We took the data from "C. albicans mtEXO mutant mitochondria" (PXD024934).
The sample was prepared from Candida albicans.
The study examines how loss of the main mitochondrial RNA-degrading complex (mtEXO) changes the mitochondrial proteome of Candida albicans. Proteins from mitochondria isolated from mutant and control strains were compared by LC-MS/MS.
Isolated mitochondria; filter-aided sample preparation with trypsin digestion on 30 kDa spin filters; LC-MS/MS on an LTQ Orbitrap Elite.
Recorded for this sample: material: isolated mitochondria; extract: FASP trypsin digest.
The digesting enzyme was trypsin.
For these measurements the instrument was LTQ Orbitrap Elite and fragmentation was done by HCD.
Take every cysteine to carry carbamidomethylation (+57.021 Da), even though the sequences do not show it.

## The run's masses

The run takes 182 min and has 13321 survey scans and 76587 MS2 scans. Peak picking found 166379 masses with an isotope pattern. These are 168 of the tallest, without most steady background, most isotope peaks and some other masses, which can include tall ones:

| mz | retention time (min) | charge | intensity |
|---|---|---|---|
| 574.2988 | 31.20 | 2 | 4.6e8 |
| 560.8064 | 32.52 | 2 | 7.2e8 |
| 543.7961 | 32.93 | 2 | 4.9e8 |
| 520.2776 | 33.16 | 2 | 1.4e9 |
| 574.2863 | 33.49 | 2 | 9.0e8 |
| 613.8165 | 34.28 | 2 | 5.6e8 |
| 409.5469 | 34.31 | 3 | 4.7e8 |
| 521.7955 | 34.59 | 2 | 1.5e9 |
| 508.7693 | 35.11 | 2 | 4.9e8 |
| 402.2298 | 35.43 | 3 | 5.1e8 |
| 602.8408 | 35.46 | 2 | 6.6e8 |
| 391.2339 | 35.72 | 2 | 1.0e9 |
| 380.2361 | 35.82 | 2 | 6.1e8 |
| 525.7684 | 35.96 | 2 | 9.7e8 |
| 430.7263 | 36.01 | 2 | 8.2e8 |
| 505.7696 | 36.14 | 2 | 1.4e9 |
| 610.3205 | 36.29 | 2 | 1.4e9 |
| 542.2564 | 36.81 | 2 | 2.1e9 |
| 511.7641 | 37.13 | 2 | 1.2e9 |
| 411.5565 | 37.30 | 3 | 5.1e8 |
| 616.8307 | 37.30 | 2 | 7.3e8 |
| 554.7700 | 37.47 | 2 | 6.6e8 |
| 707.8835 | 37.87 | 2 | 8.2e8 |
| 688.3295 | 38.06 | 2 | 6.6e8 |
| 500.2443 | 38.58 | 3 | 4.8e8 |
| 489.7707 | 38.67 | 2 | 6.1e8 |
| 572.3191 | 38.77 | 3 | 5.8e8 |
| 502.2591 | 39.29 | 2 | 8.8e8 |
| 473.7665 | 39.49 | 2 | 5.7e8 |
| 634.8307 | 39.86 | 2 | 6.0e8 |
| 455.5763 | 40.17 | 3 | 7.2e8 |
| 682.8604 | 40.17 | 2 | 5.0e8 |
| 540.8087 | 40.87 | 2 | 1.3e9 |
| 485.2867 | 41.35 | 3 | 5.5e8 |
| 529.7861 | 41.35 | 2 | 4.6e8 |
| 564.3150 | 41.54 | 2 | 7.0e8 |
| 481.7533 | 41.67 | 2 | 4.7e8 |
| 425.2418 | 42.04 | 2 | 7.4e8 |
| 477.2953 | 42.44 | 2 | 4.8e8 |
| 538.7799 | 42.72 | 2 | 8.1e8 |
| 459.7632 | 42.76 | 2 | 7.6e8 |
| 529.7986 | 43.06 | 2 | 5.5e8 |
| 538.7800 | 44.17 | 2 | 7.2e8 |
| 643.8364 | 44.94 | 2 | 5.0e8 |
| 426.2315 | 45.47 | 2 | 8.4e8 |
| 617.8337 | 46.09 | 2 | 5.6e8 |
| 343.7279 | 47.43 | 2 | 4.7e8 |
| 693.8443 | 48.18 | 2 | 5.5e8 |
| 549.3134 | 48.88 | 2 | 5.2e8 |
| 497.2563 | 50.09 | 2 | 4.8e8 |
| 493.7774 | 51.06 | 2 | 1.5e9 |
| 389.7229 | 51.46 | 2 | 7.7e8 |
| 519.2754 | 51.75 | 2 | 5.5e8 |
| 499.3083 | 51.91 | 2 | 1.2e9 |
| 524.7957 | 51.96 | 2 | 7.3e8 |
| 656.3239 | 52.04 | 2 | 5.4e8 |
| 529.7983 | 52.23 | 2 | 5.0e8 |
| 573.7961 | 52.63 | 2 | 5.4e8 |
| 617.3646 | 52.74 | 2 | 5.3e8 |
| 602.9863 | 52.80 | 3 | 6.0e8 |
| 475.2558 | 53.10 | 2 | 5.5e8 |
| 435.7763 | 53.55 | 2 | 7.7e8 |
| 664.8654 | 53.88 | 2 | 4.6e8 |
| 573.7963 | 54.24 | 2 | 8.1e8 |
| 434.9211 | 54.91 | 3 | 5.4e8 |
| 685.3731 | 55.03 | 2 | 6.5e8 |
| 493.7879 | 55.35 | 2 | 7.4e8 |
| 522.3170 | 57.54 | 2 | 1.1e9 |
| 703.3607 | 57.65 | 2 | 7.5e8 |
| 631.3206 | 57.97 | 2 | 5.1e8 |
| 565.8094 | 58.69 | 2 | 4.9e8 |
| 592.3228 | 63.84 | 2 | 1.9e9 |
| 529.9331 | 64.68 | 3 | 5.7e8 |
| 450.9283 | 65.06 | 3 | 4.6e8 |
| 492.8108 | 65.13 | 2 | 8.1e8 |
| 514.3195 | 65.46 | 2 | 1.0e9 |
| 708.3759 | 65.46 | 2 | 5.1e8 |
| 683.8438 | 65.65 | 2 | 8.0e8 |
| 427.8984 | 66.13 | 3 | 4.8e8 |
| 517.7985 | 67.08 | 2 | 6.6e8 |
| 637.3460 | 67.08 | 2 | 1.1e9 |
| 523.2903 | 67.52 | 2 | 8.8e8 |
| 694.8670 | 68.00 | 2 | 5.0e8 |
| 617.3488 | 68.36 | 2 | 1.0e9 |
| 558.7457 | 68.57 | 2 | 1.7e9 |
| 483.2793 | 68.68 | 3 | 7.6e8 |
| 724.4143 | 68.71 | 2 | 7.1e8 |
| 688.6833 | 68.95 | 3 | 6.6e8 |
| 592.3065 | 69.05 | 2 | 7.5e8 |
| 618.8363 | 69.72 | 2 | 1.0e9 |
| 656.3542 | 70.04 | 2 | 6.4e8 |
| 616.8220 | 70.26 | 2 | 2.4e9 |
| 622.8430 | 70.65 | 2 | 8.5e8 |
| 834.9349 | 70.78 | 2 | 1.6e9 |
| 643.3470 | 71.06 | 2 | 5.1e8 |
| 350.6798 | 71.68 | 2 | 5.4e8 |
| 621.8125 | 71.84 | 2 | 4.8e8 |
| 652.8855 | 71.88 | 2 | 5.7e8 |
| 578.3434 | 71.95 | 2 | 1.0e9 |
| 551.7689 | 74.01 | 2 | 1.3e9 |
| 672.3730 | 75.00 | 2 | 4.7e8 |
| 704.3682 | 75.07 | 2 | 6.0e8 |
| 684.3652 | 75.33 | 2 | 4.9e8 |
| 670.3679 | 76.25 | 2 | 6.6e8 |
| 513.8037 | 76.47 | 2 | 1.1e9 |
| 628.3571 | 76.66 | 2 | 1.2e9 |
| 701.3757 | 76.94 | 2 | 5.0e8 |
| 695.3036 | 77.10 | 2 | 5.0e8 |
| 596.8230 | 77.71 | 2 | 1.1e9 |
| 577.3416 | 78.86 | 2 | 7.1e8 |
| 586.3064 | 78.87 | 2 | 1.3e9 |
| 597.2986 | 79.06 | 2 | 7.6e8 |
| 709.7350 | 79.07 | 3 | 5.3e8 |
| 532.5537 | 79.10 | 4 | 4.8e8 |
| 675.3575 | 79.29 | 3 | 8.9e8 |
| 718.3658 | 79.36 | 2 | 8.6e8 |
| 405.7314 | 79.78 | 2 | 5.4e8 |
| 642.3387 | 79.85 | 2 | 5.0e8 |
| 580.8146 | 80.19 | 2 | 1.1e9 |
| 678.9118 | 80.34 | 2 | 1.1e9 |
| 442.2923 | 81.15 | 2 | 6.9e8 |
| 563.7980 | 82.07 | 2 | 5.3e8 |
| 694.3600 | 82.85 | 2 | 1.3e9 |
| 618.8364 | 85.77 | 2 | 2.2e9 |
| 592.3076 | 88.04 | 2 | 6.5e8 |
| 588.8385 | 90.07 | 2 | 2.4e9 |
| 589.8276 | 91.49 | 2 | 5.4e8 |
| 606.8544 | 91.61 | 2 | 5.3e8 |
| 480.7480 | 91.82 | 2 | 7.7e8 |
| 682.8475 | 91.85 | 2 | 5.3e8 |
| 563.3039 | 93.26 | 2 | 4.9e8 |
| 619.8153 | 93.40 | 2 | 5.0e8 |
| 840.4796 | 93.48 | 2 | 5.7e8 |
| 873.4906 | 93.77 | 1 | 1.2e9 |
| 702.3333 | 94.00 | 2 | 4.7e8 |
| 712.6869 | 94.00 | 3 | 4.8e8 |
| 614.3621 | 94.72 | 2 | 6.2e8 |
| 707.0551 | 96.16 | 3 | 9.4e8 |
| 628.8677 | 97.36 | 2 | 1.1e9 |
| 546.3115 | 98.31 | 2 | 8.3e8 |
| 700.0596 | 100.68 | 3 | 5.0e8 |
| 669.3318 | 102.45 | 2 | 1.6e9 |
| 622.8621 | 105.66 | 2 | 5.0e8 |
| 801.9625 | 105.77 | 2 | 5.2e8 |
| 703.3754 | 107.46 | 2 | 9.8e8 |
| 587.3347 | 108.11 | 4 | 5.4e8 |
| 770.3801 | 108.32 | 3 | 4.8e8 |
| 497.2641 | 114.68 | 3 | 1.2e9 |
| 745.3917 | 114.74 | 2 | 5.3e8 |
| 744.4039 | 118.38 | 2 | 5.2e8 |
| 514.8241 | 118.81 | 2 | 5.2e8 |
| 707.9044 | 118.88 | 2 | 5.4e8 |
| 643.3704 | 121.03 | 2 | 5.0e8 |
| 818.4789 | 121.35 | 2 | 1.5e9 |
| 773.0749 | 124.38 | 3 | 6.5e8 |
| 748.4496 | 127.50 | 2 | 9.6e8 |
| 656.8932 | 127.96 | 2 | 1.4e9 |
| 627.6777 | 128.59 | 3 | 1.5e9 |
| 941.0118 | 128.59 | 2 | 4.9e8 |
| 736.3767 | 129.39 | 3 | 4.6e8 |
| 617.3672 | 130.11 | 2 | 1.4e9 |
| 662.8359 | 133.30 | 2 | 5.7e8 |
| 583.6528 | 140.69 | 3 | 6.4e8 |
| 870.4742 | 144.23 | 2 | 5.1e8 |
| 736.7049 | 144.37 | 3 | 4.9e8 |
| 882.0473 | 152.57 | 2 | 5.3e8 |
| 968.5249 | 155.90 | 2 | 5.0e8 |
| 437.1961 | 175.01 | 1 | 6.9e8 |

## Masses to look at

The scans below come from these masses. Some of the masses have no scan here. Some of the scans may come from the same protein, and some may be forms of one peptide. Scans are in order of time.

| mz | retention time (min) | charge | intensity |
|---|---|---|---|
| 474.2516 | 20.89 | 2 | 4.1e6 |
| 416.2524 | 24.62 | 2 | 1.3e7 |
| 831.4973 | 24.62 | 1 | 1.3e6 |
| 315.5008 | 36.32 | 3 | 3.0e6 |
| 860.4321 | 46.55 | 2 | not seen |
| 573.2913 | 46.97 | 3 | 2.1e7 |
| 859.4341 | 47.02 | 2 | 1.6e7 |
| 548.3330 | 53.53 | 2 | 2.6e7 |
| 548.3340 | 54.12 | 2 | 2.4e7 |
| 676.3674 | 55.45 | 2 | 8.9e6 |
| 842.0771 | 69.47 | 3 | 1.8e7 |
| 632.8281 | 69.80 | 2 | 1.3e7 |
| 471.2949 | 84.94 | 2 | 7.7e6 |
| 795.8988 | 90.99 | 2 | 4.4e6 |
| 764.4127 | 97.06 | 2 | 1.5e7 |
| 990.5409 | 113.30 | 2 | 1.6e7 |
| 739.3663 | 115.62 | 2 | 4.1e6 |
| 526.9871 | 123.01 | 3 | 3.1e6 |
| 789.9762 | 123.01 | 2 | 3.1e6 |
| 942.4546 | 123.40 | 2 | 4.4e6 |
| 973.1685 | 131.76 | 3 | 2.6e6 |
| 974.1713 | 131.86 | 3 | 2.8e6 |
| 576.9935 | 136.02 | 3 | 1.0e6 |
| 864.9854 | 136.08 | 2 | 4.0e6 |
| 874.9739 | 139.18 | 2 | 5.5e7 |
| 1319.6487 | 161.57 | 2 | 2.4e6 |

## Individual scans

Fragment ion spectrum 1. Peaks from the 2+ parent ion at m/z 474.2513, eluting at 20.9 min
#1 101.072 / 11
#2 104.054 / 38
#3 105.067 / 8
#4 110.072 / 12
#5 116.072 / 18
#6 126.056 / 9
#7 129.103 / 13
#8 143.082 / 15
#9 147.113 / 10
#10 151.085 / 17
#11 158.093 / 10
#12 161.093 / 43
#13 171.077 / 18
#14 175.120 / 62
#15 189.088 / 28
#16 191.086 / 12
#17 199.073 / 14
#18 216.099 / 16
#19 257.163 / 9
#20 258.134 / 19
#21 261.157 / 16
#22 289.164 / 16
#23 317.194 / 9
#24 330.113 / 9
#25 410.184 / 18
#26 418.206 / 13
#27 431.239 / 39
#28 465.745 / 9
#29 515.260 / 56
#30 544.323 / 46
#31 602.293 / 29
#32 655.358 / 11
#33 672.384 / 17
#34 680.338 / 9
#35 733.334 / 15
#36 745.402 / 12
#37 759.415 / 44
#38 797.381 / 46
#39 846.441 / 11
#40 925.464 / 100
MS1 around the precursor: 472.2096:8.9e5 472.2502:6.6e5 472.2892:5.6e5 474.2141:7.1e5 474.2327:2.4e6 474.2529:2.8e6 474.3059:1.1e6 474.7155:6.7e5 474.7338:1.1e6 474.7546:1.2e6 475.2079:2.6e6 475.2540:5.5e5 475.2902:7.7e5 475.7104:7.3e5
What each peak is:
- 175.120: y_1
- 317.194: y_3
- 431.239: y_4
- 544.323: y_5
- 672.384: y_6
- 759.415: y_7
- 846.441: y_8
- 189.088: b_2
- 158.093: y_1-NH3
- 655.358: y_6-NH3
- 171.077: b_2-H2O
- 161.093: a_2
- 101.072: imm Q
Suggested sequence: TSSQLNAAR
Estimated probability: 99%
Probably co-isolated: ESMSPENR [z=2] - y_2 289.164, y_3 418.206, y_4 515.260, y_5 602.293, y_6 733.334

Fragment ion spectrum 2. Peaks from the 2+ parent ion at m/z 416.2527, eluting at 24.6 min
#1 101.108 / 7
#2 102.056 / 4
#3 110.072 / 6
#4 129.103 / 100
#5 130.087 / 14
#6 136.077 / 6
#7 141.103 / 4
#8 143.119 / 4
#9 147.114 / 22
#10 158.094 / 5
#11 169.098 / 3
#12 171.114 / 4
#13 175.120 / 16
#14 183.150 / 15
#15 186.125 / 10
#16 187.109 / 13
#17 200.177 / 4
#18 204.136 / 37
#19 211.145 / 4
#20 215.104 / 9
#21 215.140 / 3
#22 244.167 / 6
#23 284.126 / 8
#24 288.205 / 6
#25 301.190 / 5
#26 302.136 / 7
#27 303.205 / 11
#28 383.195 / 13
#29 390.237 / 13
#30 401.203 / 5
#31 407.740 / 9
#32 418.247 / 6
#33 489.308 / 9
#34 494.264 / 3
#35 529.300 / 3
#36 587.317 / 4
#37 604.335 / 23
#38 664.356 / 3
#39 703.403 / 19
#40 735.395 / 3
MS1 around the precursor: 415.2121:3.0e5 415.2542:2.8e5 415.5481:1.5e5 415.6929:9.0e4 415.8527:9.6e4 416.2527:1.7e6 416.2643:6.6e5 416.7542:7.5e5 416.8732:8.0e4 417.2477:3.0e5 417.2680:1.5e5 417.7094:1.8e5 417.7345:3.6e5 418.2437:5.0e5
What each peak is:
- 147.114: y_1
- 204.136: y_2
- 303.205: y_3
- 390.237: y_4
- 489.308: y_5
- 604.335: y_6
- 703.403: y_7
- 529.300: b_5
- 129.103: y_1-H2O
- 130.087: y_1-NH3
- 186.125: y_2-H2O
- 187.109: y_2-NH3
- 211.145: b_2-NH3
- 101.108: a_1
- 200.177: a_2
- 407.740: prec-NH3(2+)
- 215.104: int. VD
- 284.126: int. DVS-H2O
- 302.136: int. DVS
- 401.203: int. VDVS
Suggested sequence: KVDVSVGK
Estimated probability: 99%

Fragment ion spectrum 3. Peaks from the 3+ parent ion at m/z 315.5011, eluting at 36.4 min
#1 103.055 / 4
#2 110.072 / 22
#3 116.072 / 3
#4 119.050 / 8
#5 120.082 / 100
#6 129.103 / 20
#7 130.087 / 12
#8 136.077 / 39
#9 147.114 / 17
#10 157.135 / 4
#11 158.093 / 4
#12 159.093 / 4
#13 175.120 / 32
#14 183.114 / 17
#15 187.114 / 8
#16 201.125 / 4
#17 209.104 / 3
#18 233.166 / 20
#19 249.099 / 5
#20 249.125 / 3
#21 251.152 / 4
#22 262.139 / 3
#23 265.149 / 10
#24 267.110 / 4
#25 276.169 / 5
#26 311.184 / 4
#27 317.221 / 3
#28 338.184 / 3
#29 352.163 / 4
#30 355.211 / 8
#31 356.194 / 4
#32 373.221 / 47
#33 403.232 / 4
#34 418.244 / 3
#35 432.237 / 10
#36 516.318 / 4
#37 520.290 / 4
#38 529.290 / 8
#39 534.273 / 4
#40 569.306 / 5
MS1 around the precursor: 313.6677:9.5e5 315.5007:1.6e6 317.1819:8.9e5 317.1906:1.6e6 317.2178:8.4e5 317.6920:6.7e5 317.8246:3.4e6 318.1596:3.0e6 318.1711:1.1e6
What each peak is:
- 147.114: y_1
- 355.211: y_3
- 569.306: y_5
- 129.103: y_1-H2O
- 130.087: y_1-NH3
- 338.184: y_3-NH3
- 201.125: a_2
- 352.163: int. DVH
- 110.072: imm H
- 120.082: imm F
Suggested sequence: EVFDVHAK
Estimated probability: 90%

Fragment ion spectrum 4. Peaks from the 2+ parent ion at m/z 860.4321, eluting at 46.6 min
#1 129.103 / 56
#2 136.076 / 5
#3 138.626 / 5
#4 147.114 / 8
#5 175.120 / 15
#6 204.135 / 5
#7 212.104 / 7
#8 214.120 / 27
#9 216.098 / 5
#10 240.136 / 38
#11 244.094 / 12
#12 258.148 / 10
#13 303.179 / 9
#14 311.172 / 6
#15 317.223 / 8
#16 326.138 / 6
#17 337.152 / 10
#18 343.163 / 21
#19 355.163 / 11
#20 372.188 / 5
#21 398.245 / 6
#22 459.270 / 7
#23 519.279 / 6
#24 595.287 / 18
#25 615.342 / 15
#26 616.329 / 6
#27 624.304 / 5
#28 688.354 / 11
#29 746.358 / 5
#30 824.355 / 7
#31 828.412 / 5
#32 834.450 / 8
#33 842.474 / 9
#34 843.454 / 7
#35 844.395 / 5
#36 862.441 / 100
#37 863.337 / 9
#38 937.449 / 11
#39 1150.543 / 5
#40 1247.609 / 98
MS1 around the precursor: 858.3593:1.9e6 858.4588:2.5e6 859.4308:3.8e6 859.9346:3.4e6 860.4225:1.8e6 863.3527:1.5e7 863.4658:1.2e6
What each peak is:
- 175.120: y_1
- 303.179: y_3
- 595.287: y_5
- 824.355: y_7
- 937.449: y_8
- 1247.609: y_11
- 624.304: y_11(2+)
- 688.354: y_12(2+)
- 214.120: b_2
- 343.163: b_3
- 326.138: b_3-NH3
- 311.172: int. PNV
- 372.188: int. NEK
- 136.076: imm Y
Suggested sequence: VNEKPNVINDYEAGR selected as M+2
Estimated probability: 99%

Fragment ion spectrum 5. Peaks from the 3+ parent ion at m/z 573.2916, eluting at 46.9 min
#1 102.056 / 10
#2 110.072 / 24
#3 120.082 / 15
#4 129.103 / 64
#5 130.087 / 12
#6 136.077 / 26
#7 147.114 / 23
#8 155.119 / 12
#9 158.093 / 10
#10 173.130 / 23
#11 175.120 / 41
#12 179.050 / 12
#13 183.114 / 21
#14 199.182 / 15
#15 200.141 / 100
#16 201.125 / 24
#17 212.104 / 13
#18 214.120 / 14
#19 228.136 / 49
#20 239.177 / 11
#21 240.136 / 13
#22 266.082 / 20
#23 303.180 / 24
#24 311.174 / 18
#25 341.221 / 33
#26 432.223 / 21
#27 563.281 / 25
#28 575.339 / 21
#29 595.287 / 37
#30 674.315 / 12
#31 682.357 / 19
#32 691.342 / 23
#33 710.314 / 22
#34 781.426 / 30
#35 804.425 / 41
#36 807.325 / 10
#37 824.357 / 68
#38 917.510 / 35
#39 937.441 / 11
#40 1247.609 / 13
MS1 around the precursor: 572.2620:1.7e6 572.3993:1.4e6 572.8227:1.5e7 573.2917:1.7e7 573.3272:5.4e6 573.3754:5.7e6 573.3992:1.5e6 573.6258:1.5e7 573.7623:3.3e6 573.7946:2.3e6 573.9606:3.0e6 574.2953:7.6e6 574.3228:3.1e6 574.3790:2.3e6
What each peak is:
- 175.120: y_1
- 303.180: y_3
- 432.223: y_4
- 595.287: y_5
- 710.314: y_6
- 824.357: y_7
- 937.441: y_8
- 1247.609: y_11
- 214.120: b_2
- 682.357: b_6
- 781.426: b_7
- 158.093: y_1-NH3
- 807.325: y_7-NH3
- 311.174: int. PNV
- 102.056: imm E
- 136.077: imm Y
Suggested sequence: VNEKPNVINDYEAGR
Estimated probability: 99%

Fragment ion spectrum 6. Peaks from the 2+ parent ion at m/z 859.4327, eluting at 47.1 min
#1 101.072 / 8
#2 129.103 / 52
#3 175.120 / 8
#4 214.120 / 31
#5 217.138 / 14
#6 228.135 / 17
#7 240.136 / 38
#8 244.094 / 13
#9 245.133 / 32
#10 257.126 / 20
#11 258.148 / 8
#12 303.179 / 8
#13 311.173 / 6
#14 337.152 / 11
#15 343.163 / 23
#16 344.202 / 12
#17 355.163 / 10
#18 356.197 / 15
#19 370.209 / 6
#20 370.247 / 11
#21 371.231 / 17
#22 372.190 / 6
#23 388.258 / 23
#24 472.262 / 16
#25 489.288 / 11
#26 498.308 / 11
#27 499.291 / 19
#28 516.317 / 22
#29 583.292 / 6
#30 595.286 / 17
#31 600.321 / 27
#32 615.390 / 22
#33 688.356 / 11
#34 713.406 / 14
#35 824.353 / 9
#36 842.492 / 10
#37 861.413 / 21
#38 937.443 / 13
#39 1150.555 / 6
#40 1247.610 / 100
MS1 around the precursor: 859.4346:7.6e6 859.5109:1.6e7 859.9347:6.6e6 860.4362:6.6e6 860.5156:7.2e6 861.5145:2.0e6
The same neutral mass as scan 5, in a different charge state and at about the same time. Recurring here: scan 5's b_2, y_1, y_3, y_5, y_7, y_8 and y_11.
What each peak is:
- 175.120: y_1
- 303.179: y_3
- 595.286: y_5
- 824.353: y_7
- 937.443: y_8
- 1150.555: y_10
- 1247.610: y_11
- 688.356: y_12(2+)
- 214.120: b_2
- 343.163: b_3
- 311.173: int. PNV
- 372.190: int. NEK
Suggested sequence: VNEKPNVINDYEAGR
Estimated probability: 99%

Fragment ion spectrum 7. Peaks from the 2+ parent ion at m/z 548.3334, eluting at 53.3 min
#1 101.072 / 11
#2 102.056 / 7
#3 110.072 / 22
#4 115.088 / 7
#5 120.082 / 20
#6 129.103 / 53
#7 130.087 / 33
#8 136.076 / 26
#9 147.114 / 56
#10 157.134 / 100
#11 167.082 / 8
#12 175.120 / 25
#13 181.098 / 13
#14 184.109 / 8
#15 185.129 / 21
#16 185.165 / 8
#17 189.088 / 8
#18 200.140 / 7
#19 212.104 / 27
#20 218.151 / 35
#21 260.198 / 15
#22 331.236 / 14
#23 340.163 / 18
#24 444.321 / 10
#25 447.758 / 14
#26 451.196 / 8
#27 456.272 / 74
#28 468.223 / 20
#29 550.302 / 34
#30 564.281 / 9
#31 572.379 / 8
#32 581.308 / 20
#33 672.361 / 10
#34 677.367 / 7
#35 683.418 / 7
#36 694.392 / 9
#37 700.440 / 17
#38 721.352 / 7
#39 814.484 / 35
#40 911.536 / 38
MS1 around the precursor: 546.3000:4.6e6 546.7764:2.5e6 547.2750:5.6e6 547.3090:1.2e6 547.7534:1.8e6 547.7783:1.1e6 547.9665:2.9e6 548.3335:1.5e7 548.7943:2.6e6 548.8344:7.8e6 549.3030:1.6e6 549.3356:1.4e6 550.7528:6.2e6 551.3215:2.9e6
What each peak is:
- 147.114: y_1
- 218.151: y_2
- 331.236: y_3
- 444.321: y_4
- 572.379: y_5
- 700.440: y_6
- 814.484: y_7
- 911.536: y_8
- 456.272: y_8(2+)
- 185.129: b_2
- 129.103: y_1-H2O
- 130.087: y_1-NH3
- 200.140: y_2-H2O
- 683.418: y_6-NH3
- 447.758: y_8-NH3(2+)
- 157.134: a_2
- 184.109: int. PN-CO
- 212.104: int. PN
- 340.163: int. PNQ
- 468.223: int. PNQQ
- 581.308: int. PNQQL
- 694.392: int. PNQQLL
- 101.072: imm Q
Suggested sequence: AIPNQQLLAK
Estimated probability: 99%

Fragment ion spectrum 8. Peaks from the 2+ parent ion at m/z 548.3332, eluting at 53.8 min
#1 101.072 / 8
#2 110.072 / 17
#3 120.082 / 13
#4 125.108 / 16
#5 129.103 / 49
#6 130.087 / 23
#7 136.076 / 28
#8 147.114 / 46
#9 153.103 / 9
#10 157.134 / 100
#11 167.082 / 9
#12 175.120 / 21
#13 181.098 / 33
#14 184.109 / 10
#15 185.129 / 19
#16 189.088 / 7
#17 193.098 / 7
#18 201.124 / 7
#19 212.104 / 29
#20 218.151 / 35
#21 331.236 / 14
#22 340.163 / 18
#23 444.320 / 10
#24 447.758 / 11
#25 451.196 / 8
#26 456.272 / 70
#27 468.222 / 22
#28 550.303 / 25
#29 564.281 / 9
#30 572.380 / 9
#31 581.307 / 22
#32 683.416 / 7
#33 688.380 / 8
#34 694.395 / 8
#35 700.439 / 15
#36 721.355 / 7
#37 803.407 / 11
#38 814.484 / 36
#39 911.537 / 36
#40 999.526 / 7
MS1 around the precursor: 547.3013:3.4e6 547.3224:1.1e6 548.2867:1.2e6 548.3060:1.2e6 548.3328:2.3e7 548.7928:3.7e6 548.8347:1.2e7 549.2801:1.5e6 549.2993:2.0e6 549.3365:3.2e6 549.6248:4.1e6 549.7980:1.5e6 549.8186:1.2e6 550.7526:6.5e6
The same precursor as scan 7. Shared peaks include scan 7's y_2, y_3, y_4, y_5, y_6, y_7, y_8 and y_8(2+).
What each peak is:
- 147.114: y_1
- 218.151: y_2
- 331.236: y_3
- 444.320: y_4
- 572.380: y_5
- 700.439: y_6
- 814.484: y_7
- 911.537: y_8
- 456.272: y_8(2+)
- 185.129: b_2
- 129.103: y_1-H2O
- 130.087: y_1-NH3
- 201.124: y_2-NH3
- 683.416: y_6-NH3
- 447.758: y_8-NH3(2+)
- 157.134: a_2
- 184.109: int. PN-CO
- 212.104: int. PN
- 340.163: int. PNQ
- 468.222: int. PNQQ
- 581.307: int. PNQQL
- 694.395: int. PNQQLL
- 101.072: imm Q
Suggested sequence: AIPNQQLLAK
Estimated probability: 99%

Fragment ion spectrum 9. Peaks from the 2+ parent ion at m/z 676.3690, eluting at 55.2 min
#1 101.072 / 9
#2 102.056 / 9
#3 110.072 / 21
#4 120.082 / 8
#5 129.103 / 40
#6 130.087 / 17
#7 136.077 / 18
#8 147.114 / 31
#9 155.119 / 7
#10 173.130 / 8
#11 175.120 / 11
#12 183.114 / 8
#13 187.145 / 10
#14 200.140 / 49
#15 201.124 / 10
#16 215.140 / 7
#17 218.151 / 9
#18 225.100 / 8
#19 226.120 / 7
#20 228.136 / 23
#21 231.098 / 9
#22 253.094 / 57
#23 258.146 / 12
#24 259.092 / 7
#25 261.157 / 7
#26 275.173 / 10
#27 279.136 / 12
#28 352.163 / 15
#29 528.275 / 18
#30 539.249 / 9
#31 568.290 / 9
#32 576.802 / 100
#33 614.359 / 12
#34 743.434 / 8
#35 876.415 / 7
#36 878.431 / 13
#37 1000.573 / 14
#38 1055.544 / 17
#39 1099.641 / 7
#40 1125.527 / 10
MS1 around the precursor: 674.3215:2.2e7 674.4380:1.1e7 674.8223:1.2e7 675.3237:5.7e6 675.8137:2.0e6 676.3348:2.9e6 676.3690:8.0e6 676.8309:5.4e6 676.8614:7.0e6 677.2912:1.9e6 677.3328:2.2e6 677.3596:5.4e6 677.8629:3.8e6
What each peak is:
- 147.114: y_1
- 218.151: y_2
- 743.434: y_7
- 1000.573: y_10
- 1099.641: y_11
- 253.094: b_2
- 352.163: b_3
- 129.103: y_1-H2O
- 130.087: y_1-NH3
- 200.140: y_2-H2O
- 201.124: y_2-NH3
- 225.100: a_2
- 258.146: int. GVT
- 102.056: imm E
- 110.072: imm H
Suggested sequence: DHVGVTPVESLAK
Estimated probability: 90%

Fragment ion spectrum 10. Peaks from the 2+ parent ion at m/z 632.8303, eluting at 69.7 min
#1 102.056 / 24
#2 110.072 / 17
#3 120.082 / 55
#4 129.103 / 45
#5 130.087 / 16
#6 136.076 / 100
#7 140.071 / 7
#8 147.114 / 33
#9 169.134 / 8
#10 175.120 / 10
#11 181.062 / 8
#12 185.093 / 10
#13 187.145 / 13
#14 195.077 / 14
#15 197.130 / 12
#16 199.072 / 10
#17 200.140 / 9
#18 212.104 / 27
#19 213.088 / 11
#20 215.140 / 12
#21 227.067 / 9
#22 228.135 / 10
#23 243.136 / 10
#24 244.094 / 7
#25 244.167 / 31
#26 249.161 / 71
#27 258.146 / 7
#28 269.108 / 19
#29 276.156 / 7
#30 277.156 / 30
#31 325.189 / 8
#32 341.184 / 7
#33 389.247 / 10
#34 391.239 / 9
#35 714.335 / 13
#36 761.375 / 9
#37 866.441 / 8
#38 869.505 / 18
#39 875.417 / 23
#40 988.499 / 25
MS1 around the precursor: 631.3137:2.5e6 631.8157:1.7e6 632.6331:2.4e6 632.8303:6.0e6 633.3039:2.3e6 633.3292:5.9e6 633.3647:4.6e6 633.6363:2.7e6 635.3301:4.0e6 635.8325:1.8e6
What each peak is:
- 147.114: y_1
- 276.156: y_2
- 875.417: y_7
- 988.499: y_8
- 277.156: b_2
- 129.103: y_1-H2O
- 130.087: y_1-NH3
- 258.146: y_2-H2O
- 249.161: a_2
- 200.140: int. LN-CO
- 215.140: int. LE-CO
- 228.135: int. LN
- 243.136: int. LE
- 244.094: int. NE
- 102.056: imm E
- 136.076: imm Y
Suggested sequence: LYLNEQDLEK
Estimated probability: 99%

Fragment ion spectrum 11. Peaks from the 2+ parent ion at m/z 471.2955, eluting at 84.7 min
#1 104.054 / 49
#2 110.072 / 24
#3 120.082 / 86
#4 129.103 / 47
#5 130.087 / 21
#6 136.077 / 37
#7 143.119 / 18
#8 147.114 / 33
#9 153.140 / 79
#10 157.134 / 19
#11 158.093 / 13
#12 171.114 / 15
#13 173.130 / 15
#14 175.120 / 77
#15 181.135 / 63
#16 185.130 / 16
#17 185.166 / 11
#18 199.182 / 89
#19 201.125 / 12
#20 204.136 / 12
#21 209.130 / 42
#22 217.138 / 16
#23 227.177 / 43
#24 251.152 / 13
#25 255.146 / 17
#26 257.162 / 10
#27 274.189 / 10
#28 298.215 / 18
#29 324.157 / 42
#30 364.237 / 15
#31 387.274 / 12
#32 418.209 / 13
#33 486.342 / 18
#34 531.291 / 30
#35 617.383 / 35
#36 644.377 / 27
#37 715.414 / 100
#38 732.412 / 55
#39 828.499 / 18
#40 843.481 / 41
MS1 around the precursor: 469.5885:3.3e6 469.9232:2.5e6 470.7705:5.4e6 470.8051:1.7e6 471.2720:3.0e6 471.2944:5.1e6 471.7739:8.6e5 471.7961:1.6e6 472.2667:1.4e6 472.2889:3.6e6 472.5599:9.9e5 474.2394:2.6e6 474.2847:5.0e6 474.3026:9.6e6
What each peak is:
- 175.120: y_1
- 418.209: y_3
- 531.291: y_4
- 644.377: y_5
- 715.414: y_6
- 828.499: y_7
- 227.177: b_2
- 298.215: b_3
- 158.093: y_1-NH3
- 199.182: a_2
Suggested sequence: LLALLQDR
Estimated probability: 99%

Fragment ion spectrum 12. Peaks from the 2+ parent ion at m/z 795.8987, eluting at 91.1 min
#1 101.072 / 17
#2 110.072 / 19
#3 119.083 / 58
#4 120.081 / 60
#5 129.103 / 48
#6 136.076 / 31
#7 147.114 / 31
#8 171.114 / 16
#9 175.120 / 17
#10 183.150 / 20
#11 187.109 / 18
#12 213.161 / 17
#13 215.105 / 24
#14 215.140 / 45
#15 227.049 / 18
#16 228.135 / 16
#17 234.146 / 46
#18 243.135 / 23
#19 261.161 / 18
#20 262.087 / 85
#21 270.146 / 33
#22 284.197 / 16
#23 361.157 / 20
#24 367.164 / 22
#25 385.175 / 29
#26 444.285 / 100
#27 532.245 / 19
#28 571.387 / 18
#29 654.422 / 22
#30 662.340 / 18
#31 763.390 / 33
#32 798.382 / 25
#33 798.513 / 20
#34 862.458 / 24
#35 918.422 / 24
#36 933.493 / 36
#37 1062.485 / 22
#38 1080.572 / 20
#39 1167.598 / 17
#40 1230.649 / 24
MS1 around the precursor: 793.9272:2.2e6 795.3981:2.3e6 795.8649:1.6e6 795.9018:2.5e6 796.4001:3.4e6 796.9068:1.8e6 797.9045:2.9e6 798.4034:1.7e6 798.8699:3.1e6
What each peak is:
- 147.114: y_1
- 234.146: y_2
- 444.285: y_4
- 654.422: y_6
- 1230.649: y_11
- 262.087: b_2
- 361.157: b_3
- 129.103: y_1-H2O
- 120.081: imm F
Suggested sequence: TCVADFNEPIPISK
Estimated probability: 90%

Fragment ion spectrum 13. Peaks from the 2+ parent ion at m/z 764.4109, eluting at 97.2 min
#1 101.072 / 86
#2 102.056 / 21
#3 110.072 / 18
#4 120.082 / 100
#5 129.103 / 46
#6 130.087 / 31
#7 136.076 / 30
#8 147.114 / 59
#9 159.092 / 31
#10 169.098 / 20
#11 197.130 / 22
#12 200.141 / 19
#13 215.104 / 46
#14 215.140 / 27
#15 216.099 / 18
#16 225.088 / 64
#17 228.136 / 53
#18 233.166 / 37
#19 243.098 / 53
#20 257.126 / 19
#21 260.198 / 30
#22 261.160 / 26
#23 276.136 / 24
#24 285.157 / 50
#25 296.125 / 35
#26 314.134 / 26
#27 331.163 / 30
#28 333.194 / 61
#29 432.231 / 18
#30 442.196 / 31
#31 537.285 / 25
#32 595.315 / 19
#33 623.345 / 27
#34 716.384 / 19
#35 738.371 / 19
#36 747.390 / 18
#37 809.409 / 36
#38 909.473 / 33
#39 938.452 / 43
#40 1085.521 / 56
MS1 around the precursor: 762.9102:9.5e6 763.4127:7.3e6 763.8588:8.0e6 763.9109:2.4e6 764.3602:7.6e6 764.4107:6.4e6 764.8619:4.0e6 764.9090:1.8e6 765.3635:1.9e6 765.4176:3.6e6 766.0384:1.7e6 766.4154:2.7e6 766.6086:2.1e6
What each peak is:
- 147.114: y_1
- 261.160: y_2
- 129.103: y_1-H2O
- 130.087: y_1-NH3
- 101.072: a_1
- 102.056: imm E
Suggested sequence: QLQDAIQIIDENK
Estimated probability: 55%
Close rivals: something unlisted, probability 45%

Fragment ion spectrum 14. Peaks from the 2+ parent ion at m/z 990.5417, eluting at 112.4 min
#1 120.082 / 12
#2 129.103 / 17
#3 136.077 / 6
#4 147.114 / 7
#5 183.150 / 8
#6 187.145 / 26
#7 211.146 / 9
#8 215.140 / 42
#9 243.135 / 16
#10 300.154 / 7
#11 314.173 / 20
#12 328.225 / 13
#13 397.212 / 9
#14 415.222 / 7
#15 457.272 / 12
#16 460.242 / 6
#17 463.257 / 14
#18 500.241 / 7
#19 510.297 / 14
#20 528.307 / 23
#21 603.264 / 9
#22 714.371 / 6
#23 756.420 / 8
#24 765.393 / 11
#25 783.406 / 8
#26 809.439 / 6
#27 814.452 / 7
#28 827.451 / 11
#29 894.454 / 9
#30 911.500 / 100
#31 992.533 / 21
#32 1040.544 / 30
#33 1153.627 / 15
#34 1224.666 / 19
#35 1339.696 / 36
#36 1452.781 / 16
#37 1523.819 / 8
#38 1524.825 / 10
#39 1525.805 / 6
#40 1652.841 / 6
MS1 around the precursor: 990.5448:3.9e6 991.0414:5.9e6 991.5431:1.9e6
What each peak is: no ion series assigned
Suggested sequence: not identified

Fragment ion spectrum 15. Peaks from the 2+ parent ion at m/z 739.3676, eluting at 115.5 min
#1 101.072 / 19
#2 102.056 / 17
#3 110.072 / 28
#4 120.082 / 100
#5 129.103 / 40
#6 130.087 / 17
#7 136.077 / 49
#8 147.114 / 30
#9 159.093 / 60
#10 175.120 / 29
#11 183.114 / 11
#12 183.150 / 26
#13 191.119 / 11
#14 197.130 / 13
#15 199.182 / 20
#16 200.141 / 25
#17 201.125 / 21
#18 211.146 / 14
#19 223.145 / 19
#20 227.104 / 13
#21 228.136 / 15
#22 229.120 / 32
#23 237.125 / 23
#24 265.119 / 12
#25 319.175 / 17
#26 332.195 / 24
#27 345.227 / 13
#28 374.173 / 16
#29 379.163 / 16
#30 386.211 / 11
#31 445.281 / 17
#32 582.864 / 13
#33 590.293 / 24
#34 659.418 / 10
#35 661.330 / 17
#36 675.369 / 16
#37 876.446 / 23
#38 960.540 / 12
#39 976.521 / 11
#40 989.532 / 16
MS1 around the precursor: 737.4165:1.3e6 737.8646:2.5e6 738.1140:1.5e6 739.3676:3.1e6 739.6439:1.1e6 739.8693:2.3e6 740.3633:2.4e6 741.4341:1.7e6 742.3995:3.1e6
What each peak is:
- 147.114: y_1
- 332.195: y_3
- 445.281: y_4
- 659.418: y_6
- 960.540: y_9
- 129.103: y_1-H2O
- 130.087: y_1-NH3
- 102.056: a_1
- 101.072: imm Q
- 159.093: imm W
Suggested sequence: [Acetyl]-SSDWDSVTIIGQK
Estimated probability: 90%

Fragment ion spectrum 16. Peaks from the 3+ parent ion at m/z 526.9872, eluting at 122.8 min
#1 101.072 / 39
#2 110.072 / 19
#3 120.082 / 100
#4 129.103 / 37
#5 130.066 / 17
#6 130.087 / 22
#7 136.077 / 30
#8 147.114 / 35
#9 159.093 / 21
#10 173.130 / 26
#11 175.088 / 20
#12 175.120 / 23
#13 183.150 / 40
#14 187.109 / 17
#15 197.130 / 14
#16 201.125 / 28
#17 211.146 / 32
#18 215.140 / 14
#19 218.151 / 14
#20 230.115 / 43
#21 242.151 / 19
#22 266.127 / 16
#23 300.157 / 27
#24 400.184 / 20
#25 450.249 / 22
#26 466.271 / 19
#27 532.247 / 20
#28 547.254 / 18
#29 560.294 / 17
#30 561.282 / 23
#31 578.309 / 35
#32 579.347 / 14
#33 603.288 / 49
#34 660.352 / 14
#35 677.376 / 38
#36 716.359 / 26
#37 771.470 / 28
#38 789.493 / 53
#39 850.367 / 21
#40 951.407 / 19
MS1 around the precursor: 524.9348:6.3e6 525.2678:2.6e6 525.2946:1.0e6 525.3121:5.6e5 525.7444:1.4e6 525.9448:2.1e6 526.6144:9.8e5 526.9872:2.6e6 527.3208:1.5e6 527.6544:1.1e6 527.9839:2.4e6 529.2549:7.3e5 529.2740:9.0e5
What each peak is:
- 147.114: y_1
- 218.151: y_2
- 466.271: y_4
- 789.493: y_7
- 266.127: b_2
- 450.249: b_4
- 578.309: b_5
- 677.376: b_6
- 129.103: y_1-H2O
- 130.087: y_1-NH3
- 201.125: y_2-NH3
- 560.294: b_5-H2O
- 561.282: b_5-NH3
- 660.352: b_6-NH3
- 101.072: a_1
- 183.150: int. LP-CO
- 197.130: int. LT-H2O
- 211.146: int. LP
- 215.140: int. LT
- 242.151: int. LQ
- 110.072: imm H
- 120.082: imm F
Suggested sequence: QHALQVLPILTFAK
Estimated probability: 99%

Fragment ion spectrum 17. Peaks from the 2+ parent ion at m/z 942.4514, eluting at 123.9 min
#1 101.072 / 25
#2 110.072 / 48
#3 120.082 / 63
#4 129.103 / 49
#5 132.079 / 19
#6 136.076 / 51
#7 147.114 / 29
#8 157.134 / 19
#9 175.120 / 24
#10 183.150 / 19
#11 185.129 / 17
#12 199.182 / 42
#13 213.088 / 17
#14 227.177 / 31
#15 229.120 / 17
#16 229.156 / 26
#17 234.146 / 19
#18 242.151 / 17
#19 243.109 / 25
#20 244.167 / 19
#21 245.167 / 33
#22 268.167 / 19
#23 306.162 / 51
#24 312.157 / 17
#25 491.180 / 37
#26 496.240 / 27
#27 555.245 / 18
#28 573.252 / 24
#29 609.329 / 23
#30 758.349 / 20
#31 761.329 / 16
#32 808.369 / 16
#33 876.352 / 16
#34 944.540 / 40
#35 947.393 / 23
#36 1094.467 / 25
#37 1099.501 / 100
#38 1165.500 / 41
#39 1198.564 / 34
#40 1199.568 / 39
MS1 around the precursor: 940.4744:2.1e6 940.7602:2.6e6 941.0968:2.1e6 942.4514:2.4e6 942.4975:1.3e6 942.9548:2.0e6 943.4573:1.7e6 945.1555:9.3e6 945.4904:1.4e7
What each peak is:
- 147.114: y_1
- 234.146: y_2
- 496.240: y_4
- 609.329: y_5
- 1099.501: y_9
- 1198.564: y_10
- 185.129: b_2
- 573.252: b_6
- 129.103: y_1-H2O
- 555.245: b_6-H2O
- 157.134: a_2
- 312.157: int. VPD
- 491.180: int. PDYD
- 120.082: imm F
- 136.076: imm Y
- 1199.568: y_10 isotope
Suggested sequence: LADGSEIVPDYDIFDSK
Estimated probability: 99%

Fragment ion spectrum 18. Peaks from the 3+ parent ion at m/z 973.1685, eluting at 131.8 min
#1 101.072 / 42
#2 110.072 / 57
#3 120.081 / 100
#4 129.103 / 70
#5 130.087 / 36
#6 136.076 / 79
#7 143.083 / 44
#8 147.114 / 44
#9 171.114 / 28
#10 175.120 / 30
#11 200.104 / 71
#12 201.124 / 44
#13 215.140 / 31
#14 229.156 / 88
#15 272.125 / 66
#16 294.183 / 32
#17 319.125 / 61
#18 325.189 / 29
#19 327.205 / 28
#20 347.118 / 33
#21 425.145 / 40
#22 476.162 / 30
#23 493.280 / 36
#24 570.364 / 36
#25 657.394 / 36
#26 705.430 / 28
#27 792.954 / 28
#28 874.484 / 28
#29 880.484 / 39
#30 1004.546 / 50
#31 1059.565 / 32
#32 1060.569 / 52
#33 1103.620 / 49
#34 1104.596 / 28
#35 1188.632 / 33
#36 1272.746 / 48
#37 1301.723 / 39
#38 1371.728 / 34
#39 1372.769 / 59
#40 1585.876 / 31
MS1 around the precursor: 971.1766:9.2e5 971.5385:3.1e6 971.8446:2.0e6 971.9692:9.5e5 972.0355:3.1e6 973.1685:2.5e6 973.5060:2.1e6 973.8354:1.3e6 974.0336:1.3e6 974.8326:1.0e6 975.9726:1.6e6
What each peak is:
- 147.114: y_1
- 294.183: y_2
- 493.280: y_4
- 705.430: y_6
- 1272.746: y_11
- 347.118: b_2
- 476.162: b_3
- 129.103: y_1-H2O
- 130.087: y_1-NH3
- 319.125: a_2
- 101.072: imm Q
- 120.081: imm F
Suggested sequence: CWEQIETNKDLDLPTQQILVAQFK
Estimated probability: 90%

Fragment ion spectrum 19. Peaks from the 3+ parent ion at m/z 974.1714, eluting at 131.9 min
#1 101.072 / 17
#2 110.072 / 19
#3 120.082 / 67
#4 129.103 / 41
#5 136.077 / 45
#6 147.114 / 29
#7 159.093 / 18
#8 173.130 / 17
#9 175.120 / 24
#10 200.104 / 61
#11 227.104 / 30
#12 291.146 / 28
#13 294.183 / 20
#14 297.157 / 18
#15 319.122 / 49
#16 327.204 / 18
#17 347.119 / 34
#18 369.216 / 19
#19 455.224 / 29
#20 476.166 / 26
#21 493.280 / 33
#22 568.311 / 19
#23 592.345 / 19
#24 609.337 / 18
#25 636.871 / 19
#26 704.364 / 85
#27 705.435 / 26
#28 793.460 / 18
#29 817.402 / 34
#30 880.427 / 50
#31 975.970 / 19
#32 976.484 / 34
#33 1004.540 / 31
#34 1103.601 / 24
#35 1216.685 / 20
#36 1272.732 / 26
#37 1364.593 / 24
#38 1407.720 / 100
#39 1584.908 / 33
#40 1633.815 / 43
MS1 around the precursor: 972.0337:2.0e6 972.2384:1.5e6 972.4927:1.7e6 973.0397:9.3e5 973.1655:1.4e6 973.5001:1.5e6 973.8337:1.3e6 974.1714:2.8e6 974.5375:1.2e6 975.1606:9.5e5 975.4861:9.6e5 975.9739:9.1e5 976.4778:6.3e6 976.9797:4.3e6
What each peak is:
- 147.114: y_1
- 294.183: y_2
- 493.280: y_4
- 592.345: y_5
- 705.435: y_6
- 1272.732: y_11
- 636.871: y_11(2+)
- 347.119: b_2
- 476.166: b_3
- 129.103: y_1-H2O
- 319.122: a_2
- 455.224: int. PTQQ
- 568.311: int. PTQQI
- 101.072: imm Q
- 120.082: imm F
- 159.093: imm W
Suggested sequence: CWEQIETNKDLDLPTQQILVAQFK selected as M+3
Estimated probability: 85%
Close rivals: something unlisted, probability 15%

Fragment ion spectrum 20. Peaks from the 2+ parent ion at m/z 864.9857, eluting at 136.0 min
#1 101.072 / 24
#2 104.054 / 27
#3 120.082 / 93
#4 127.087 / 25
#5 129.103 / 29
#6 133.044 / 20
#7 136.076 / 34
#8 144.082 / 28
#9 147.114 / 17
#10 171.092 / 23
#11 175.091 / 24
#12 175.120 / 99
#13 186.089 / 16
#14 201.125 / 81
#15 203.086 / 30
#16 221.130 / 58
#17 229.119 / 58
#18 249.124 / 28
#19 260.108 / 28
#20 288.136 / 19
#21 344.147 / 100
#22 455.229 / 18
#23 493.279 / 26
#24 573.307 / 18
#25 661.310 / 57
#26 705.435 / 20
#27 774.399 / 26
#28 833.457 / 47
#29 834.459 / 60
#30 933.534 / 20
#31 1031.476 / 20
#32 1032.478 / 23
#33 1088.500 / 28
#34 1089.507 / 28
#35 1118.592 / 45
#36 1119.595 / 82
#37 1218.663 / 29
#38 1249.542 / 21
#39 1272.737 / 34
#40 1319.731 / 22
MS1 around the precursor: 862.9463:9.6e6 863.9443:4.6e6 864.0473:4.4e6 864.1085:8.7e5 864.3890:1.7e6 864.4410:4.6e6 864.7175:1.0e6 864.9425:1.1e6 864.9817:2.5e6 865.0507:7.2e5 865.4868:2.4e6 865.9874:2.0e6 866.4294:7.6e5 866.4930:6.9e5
Compared with scan 18, this peptide measures about 1188.53 Da lighter. Shared peaks include scan 18's y_1, y_4, y_6 and y_11.
What each peak is:
- 147.114: y_1
- 493.279: y_4
- 705.435: y_6
- 1272.737: y_11
- 229.119: b_2
- 344.147: b_3
- 129.103: y_1-H2O
- 201.125: a_2
- 455.229: int. PTQQ
- 101.072: imm Q
- 120.082: imm F
Suggested sequence: DLDLPTQQILVAQFK
Estimated probability: 90%

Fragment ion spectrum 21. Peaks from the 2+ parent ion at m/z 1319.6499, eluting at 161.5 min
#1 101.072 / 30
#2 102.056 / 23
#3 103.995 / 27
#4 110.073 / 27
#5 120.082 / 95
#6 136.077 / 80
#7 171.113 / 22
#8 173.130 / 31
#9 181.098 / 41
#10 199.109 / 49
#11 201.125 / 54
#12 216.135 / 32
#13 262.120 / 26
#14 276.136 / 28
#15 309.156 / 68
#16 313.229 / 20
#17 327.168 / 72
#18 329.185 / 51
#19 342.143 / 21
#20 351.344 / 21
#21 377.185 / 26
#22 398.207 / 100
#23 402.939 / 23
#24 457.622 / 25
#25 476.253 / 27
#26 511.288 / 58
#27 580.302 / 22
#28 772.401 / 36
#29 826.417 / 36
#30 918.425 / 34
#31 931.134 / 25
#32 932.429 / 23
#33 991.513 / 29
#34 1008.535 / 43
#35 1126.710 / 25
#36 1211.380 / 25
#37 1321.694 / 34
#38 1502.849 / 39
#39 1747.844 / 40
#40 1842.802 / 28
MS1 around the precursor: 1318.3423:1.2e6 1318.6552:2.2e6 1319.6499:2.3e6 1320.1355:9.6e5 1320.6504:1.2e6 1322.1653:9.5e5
What each peak is:
- 1747.844: y_14
- 201.125: b_2
- 329.185: b_3
- 476.253: b_4
- 173.130: a_2
- 101.072: imm Q
- 102.056: imm E
- 120.082: imm F
Suggested sequence: SIQFELGDPNEETWDNVLQQFK selected as M+1
Estimated probability: 60%
Close rivals: something unlisted, probability 40%

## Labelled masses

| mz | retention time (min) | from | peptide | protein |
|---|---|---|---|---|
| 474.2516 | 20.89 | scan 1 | TSSQLNAAR | MBF1 |
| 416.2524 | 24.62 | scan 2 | KVDVSVGK | MBF1 |
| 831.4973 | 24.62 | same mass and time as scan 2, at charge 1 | KVDVSVGK | MBF1 |
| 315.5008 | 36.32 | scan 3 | EVFDVHAK | SEY1 |
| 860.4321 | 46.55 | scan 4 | VNEKPNVINDYEAGR selected as M+2 | MBF1 |
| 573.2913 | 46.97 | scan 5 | VNEKPNVINDYEAGR | MBF1 |
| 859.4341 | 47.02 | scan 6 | VNEKPNVINDYEAGR | MBF1 |
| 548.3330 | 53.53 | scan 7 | AIPNQQLLAK | MBF1 |
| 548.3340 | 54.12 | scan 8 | AIPNQQLLAK | MBF1 |
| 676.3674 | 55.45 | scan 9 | DHVGVTPVESLAK | SEY1 |
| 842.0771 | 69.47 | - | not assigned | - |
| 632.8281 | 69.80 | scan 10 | LYLNEQDLEK | SEY1 |
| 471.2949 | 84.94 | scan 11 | LLALLQDR | SEY1 |
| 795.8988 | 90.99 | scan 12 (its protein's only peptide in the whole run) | TCVADFNEPIPISK | Fumarylacetoacetase-like C-terminal domain-containing protein (A0A1D8PI10) (rests on one peptide) |
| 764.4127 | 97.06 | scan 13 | QLQDAIQIIDENK (uncertain) | SEY1, if the peptide is right |
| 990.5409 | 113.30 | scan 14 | not assigned | - |
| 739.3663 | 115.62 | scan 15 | [Acetyl]-SSDWDSVTIIGQK | MBF1 |
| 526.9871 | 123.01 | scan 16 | QHALQVLPILTFAK | SEY1 |
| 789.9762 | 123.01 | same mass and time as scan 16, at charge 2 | QHALQVLPILTFAK | SEY1 |
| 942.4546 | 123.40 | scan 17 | LADGSEIVPDYDIFDSK | SEY1 |
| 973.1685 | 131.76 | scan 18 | CWEQIETNKDLDLPTQQILVAQFK | SEY1 |
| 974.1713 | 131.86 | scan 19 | CWEQIETNKDLDLPTQQILVAQFK selected as M+3 | SEY1 |
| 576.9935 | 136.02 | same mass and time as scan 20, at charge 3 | DLDLPTQQILVAQFK | SEY1 |
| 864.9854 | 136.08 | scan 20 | DLDLPTQQILVAQFK | SEY1 |
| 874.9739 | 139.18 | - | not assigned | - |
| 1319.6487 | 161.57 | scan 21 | SIQFELGDPNEETWDNVLQQFK selected as M+1 (uncertain) | SEY1, if the peptide is right |

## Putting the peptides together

- Scans 1, 2, 4, 5, 6, 7, 8 and 15: 5 peptides of Multiprotein-bridging factor 1 (MBF1, Q5A940). These scans cover residues 2-14, 29-37, 77-84 and 104-128 of its 151 residues.
- Scans 3, 9, 10, 11, 16, 17, 18, 19 and 20: 8 peptides of Protein SEY1 (SEY1, Q9C0L9). These scans cover residues 205-217, 300-323, 399-406, 567-574, 589-598 and 605-635 of its 790 residues. Scans 13 and 21 may belong here too.